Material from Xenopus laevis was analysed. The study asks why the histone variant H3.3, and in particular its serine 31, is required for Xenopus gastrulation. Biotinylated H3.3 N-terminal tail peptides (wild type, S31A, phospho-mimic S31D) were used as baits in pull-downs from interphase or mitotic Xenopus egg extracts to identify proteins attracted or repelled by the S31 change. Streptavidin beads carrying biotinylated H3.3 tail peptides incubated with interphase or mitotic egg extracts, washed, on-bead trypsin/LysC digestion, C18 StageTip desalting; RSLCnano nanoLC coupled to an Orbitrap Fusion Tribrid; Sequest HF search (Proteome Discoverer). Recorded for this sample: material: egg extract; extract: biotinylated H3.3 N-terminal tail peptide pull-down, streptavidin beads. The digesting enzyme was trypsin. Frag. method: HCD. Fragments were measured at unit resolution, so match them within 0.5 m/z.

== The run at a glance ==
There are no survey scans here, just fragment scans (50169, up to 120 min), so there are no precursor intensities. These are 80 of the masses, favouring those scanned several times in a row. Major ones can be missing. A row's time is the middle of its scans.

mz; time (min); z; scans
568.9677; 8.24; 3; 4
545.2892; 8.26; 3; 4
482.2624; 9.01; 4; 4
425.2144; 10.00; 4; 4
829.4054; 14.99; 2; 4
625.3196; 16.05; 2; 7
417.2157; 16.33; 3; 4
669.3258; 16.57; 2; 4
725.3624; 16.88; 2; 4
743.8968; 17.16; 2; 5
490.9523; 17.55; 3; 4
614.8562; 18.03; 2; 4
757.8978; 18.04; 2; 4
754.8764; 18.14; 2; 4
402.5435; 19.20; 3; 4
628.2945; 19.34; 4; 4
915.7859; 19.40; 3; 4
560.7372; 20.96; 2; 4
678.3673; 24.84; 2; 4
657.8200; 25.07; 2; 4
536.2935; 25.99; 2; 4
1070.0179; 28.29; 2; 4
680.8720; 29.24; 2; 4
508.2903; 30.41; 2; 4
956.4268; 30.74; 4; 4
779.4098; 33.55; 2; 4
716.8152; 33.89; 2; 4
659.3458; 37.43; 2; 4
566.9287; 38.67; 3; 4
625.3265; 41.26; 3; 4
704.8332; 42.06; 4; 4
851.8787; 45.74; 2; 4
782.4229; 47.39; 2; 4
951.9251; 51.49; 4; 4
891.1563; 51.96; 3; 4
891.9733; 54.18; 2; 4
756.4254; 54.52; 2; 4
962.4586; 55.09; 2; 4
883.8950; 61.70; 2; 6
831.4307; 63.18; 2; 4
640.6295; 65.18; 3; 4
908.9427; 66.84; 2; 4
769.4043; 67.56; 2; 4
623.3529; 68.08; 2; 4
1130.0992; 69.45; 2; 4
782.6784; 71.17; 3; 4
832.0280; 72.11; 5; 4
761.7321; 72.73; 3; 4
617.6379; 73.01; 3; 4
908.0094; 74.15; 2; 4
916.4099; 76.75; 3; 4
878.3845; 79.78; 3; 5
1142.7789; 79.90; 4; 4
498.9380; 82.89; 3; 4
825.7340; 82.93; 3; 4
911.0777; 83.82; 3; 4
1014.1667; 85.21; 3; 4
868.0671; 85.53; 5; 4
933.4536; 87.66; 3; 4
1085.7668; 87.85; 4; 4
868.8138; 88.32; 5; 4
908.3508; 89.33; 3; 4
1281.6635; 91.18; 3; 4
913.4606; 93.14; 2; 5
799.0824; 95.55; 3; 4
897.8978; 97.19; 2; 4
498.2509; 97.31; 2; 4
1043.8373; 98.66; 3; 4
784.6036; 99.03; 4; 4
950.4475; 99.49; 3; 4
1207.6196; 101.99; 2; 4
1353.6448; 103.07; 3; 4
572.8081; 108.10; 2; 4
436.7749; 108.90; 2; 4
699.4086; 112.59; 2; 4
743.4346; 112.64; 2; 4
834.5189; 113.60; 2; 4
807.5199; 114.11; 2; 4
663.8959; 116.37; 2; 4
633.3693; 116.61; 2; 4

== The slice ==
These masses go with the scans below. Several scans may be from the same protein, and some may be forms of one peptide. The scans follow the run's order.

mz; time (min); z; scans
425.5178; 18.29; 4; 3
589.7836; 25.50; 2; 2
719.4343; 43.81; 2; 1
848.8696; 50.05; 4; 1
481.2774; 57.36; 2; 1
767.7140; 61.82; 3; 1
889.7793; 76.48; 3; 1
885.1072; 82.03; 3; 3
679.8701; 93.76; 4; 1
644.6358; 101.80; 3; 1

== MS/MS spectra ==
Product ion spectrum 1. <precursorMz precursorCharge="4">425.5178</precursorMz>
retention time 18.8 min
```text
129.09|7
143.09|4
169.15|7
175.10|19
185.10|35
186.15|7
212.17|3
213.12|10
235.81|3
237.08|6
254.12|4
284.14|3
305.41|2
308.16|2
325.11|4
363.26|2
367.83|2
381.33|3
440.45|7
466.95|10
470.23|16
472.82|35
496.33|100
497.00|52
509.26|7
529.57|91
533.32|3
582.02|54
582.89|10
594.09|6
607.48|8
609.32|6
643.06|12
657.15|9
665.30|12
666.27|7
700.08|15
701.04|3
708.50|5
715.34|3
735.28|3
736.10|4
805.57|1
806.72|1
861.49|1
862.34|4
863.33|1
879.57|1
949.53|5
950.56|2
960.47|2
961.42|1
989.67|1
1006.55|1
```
ID: LVAPRPVSGPVRPVVR
Confidence in the match: near certain
Labelled peaks: {"y14+++": 496.33, "y15+++": 529.57, "y11++": 582.02, "y13+++": 472.82, "a2+": 185.10, "y1+": 175.10, "y4+": 470.23, "y13-H2O+++ or y13-NH3+++": 466.95, "b2+": 213.12, "y5-NH3+": 609.32, "y9-NH3+": 949.53, "y10++": 533.32, "y4++": 235.81, "b7-H2O+": 715.34, "b4+": 381.33, "b3+": 284.14, "y9-NH3+ isotope": 950.56, "y8+": 879.57}

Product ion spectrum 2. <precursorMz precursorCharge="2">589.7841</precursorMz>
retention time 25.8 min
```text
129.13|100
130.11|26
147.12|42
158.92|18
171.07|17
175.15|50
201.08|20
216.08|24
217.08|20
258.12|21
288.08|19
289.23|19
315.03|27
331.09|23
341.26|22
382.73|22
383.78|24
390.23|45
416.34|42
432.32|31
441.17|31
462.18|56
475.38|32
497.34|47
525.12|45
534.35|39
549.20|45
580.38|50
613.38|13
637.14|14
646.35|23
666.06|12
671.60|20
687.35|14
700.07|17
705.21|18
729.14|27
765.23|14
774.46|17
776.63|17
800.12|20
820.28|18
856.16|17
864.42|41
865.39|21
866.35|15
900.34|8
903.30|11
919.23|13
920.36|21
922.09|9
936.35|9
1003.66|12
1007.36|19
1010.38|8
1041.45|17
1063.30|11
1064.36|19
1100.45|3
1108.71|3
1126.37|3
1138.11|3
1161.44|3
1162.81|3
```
ID: unidentified

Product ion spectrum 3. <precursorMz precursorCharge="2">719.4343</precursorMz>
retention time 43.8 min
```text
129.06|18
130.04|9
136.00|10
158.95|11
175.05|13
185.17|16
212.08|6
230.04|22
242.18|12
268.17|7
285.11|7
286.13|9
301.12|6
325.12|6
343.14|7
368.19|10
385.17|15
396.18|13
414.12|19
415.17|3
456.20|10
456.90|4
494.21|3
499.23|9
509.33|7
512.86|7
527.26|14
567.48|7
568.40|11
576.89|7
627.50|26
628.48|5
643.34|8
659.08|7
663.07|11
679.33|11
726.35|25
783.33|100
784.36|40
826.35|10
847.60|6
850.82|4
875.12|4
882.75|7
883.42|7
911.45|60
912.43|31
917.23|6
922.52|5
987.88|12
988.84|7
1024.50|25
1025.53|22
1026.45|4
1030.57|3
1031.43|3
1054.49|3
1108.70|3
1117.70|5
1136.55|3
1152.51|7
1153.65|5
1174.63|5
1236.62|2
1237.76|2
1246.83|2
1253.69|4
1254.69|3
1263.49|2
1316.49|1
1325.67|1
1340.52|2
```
ID: LATQLKGPIMPIR
Confidence in the match: near certain
Labelled peaks: {"y7+": 783.33, "y8+": 911.45, "y7+ isotope": 784.36, "y8+ isotope": 912.43, "y11++": 627.50, "y6+": 726.35, "y9+": 1024.50, "b4+": 414.12, "b2+": 185.17, "y3+": 385.17, "b5+": 527.26, "b4-H2O+": 396.18, "y1+": 175.05, "y12++": 663.07, "y3-NH3+": 368.19, "y8++": 456.20, "a5+ or y4-NH3+": 499.23, "b3+": 286.13, "b3-H2O+": 268.17, "y10+": 1152.51, "b5-H2O+": 509.33, "y10++": 576.89, "y9++": 512.86, "b9+": 922.52, "y10+ isotope": 1153.65, "y11+": 1253.69, "b4+ isotope": 415.17, "y11+ isotope": 1254.69, "y11-NH3+": 1236.62, "y11-NH3+ isotope": 1237.76}

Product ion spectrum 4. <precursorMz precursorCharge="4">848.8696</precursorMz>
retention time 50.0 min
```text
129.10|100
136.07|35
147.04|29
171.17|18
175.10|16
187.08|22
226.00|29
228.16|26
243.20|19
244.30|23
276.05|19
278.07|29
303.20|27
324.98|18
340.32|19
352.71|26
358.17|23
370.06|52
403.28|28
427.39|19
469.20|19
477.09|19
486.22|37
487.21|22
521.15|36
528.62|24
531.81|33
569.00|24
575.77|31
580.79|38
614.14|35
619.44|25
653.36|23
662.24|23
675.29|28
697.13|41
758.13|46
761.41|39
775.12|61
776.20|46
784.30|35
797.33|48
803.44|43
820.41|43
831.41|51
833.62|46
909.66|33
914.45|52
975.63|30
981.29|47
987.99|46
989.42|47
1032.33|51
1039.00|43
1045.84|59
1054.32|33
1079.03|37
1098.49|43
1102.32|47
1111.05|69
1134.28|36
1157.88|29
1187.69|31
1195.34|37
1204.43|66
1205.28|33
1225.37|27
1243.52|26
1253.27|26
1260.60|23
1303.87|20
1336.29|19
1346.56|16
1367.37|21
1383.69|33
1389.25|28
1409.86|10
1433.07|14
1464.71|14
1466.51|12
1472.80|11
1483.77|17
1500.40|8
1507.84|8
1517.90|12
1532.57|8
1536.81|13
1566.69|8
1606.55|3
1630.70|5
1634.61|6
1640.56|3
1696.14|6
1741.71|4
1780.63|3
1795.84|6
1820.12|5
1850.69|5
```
ID: unidentified

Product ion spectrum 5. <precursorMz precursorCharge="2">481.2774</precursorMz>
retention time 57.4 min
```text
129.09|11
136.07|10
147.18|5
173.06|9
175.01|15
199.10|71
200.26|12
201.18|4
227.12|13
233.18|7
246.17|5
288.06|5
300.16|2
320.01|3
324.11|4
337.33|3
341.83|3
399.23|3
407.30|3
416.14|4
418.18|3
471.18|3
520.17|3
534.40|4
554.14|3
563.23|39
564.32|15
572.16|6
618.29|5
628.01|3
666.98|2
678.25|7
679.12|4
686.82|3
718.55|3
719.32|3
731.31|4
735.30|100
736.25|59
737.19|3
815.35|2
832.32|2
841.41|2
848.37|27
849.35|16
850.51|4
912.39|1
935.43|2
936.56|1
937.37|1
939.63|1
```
ID: LLGDFQLR
Confidence in the match: near certain
Labelled peaks: {"y6+": 735.30, "a2+": 199.10, "y6+ isotope": 736.25, "y4+": 563.23, "y7+": 848.37, "y7+ isotope": 849.35, "y4+ isotope": 564.32, "y1+": 175.01, "b2+": 227.12, "y5+": 678.25, "y2+": 288.06, "y5+ isotope": 679.12, "y3+": 416.14}

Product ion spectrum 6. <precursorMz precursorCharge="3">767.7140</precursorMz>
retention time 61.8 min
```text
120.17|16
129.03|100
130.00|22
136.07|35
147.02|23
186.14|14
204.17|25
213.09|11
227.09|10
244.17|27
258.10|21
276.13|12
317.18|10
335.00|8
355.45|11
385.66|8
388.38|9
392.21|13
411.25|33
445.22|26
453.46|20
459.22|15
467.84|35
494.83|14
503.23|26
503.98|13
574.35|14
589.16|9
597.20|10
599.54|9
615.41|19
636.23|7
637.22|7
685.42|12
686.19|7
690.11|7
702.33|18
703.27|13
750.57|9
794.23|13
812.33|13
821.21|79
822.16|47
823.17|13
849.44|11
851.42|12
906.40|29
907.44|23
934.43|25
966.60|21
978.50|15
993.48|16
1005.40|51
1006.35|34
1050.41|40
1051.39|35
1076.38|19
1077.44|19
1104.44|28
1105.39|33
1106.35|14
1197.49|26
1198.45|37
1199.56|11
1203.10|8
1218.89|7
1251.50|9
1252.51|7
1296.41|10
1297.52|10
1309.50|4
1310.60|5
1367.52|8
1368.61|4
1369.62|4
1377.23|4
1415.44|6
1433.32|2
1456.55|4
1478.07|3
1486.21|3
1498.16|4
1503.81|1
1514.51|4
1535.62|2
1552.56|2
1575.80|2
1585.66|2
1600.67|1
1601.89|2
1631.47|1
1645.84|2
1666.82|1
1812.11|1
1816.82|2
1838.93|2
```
ID: NSRYDGQIAVFGSGFQEQLGK
Confidence in the match: near certain
Labelled peaks: {"y1-H2O+": 129.03, "b7+": 821.21, "b9+": 1005.40, "b7+ isotope": 822.16, "y10+ or y19++": 1050.41, "imm(Y)": 136.07, "b8++": 467.84, "b9+ isotope": 1006.35, "b7++": 411.25, "y8+": 906.40, "b10+": 1104.44, "b9++ or b4-H2O+": 503.23, "y4+": 445.22, "y11+": 1197.49, "y2+": 204.17, "b8+": 934.43, "y1+": 147.02, "y6+": 702.33, "y9+": 993.48, "y2-H2O+": 186.14, "y5+": 574.35, "y7+": 849.44, "y3+": 317.18, "y11++": 599.54, "b11+": 1251.50, "y13+": 1367.52, "b11+ isotope": 1252.51, "b5+": 636.23, "y13+ isotope": 1368.61}

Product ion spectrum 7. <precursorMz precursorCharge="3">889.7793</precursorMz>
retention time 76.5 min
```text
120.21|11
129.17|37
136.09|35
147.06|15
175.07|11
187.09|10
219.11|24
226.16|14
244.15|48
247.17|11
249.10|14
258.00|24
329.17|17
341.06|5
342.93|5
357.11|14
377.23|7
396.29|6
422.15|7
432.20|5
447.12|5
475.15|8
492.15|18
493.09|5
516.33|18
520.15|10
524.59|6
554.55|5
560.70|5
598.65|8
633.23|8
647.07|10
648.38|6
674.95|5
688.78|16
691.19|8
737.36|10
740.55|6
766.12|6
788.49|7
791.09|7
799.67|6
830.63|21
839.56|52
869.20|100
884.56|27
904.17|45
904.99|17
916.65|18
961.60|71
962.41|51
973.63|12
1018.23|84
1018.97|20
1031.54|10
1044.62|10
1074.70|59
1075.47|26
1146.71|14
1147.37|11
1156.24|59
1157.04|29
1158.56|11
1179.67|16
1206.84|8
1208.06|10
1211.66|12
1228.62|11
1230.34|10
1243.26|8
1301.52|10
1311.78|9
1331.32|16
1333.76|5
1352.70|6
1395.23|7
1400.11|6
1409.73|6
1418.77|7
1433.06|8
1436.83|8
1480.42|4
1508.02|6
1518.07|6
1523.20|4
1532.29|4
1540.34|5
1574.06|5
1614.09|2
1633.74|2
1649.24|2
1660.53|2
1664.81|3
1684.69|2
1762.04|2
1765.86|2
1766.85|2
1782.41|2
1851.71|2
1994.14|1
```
ID: AADVYLIDEPSAYLDSEQRLTAAR
Confidence in the match: near certain
Labelled peaks: {"y18++": 1018.23, "y17++": 961.60, "y19++": 1074.70, "y20++": 1156.24, "y15++": 839.56, "y16++": 904.17, "imm(Y)": 136.09, "b3+": 258.00, "y15-H2O++": 830.63, "y9++": 516.33, "a5+": 492.15, "a4+": 329.17, "y10+": 1146.71, "b4+": 357.11, "b22++": 1211.66, "y1+": 175.07, "b5+": 520.15, "y9+": 1031.54, "b6+": 633.23, "y12+++": 475.15, "y14++": 791.09}

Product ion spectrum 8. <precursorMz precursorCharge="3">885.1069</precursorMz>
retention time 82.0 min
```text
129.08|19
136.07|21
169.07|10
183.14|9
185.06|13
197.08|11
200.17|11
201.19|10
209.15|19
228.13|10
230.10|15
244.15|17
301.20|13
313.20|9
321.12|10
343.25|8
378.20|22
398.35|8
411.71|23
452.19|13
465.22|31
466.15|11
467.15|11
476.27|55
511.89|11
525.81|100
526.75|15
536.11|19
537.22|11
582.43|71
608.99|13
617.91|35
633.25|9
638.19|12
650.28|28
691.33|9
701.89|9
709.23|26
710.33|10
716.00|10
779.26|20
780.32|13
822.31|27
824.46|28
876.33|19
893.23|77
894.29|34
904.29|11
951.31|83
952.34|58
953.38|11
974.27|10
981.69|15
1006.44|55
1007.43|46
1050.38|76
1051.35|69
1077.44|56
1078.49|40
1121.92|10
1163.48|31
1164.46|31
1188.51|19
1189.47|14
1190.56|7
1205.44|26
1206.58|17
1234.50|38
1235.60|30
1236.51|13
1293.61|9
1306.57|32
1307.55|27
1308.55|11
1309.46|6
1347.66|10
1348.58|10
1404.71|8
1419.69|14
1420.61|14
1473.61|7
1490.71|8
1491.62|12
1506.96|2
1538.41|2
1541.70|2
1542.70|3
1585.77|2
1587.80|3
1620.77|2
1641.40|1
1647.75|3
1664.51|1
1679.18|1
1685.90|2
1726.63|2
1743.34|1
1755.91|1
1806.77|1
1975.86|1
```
ID: AHNEADALEVLALTQAINENASGSSK
Confidence in the match: near certain
Labelled peaks: {"b10++": 525.81, "b9+": 951.31, "y9+": 893.23, "b10+": 1050.38, "b11++": 582.43, "b9+ isotope": 952.34, "y11+": 1077.44, "b9++": 476.27, "y10+": 1006.44, "y11+ isotope": 1078.49, "b12+": 1234.50, "b12++": 617.91, "y9+ isotope": 894.29, "y13+": 1306.57, "b11+": 1163.48, "y5+": 465.22, "b12+ isotope": 1235.60, "y7+": 650.28, "b16++": 824.46, "b8+": 822.31, "y13+ isotope": 1307.55, "y12+": 1205.44, "b7+": 709.23, "b8++": 411.71, "y4+": 378.20, "y8+": 779.26, "y1-H2O+": 129.08, "y6+": 536.11, "y12-NH3+": 1188.51, "y9-NH3+": 876.33, "b2+": 209.15, "y14+": 1419.69, "y12-NH3+ isotope": 1189.47, "y14+ isotope": 1420.61, "b4+": 452.19, "y8+ isotope": 780.32, "b6+": 638.19, "y5+ isotope": 466.15, "b14-H2O++": 716.00, "b13+ isotope": 1348.58, "b13+": 1347.66, "y3+": 321.12, "y7-NH3+": 633.25, "y15+": 1490.71, "y15-NH3+": 1473.61, "b16+": 1647.75, "y17-NH3+": 1685.90}

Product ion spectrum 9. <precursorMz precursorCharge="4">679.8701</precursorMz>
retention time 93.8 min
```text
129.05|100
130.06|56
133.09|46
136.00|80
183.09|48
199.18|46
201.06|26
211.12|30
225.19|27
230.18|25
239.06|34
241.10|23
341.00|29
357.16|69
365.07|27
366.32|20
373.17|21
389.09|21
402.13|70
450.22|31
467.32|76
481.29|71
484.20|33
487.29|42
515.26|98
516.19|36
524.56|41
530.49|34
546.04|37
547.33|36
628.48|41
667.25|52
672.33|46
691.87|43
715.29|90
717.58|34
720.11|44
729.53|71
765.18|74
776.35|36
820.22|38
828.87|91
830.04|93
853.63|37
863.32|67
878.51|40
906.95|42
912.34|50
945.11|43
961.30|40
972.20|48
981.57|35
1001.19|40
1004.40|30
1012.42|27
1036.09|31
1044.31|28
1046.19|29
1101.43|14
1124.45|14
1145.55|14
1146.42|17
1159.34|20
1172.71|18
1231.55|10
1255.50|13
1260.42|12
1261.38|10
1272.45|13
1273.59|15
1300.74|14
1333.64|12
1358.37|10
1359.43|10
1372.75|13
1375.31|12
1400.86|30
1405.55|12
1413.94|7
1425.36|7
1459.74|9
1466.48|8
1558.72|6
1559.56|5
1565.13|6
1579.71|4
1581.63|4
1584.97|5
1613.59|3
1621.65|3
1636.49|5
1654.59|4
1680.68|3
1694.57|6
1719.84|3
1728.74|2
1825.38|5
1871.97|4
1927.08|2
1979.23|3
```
ID: [Acetyl]-AAHKPVEWVQAVVNRFDEQLPIK
Confidence in the match: near certain
Labelled peaks: {"y1-H2O+": 129.05, "y14++": 828.87, "y13++": 765.18, "y12++ or b13++": 729.53, "b8++": 481.29, "y3+": 357.16, "b8+": 961.30, "y15++": 878.51, "b5+": 547.33, "y17++": 1036.09, "b4+": 450.22, "y9+": 1145.55, "b19++": 1124.45}

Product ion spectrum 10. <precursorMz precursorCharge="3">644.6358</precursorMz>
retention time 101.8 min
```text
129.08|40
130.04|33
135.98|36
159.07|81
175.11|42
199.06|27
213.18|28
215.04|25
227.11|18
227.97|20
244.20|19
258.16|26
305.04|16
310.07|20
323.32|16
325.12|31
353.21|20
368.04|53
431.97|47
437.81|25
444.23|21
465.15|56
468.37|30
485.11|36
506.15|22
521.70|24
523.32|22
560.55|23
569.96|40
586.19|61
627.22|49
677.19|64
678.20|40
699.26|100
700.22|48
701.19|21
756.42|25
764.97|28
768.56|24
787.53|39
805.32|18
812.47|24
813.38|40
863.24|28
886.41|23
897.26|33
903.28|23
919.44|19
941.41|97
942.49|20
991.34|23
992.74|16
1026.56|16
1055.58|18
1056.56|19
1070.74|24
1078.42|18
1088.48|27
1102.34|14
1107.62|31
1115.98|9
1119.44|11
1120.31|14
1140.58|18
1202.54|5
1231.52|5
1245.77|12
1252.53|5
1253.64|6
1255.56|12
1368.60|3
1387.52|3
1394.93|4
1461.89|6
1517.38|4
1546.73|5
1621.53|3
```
ID: HDDPPDWQEILTYFR
Confidence in the match: near certain
Labelled peaks: {"y5+": 699.26, "y7+": 941.41, "imm(W)": 159.07, "b6+": 677.19, "y4+": 586.19, "b4+": 465.15, "b3+": 368.04, "y5+ isotope": 700.22, "b7++": 431.97, "y1+": 175.11, "imm(Y)": 135.98, "y3+": 485.11, "b7+": 863.24, "y6+": 812.47, "b8+": 991.34, "b9++": 560.55, "y7+ isotope": 942.49, "y2-NH3+": 305.04, "b9+": 1120.31, "b9-H2O+": 1102.34, "y9+": 1255.56, "y12-H2O+": 1546.73}

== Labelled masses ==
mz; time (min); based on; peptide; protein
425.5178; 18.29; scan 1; LVAPRPVSGPVRPVVR; rpl13.S
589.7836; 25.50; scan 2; unassigned; -
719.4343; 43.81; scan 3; LATQLKGPIMPIR; rpl13.S
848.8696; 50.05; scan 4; unassigned; -
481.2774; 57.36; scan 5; LLGDFQLR; abce1.S
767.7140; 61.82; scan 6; NSRYDGQIAVFGSGFQEQLGK; uba1a
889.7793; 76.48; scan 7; AADVYLIDEPSAYLDSEQRLTAAR; abce1.S
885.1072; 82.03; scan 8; AHNEADALEVLALTQAINENASGSSK; uba1a
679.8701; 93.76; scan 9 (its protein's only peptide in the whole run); [Acetyl]-AAHKPVEWVQAVVNRFDEQLPIK; nf1.L (rests on one peptide)
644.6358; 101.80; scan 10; HDDPPDWQEILTYFR; a variant or close relative of abce1.S

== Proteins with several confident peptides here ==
- Scans 1 and 3: 2 peptides of 60S ribosomal protein L13 (rpl13.S, Q6DJN5). These scans cover residues 45-60 and 146-158 of its 211 residues.
- Scans 5, 7 and 10: 3 peptides of ATP-binding cassette sub-family E member 1 (abce1.S, Q7ZWZ3) or of its close relatives.
- Scans 6 and 8: 2 peptides of E1 ubiquitin-activating enzyme (uba1a, Q801S7). These scans cover residues 348-373 and 449-469 of its 1059 residues.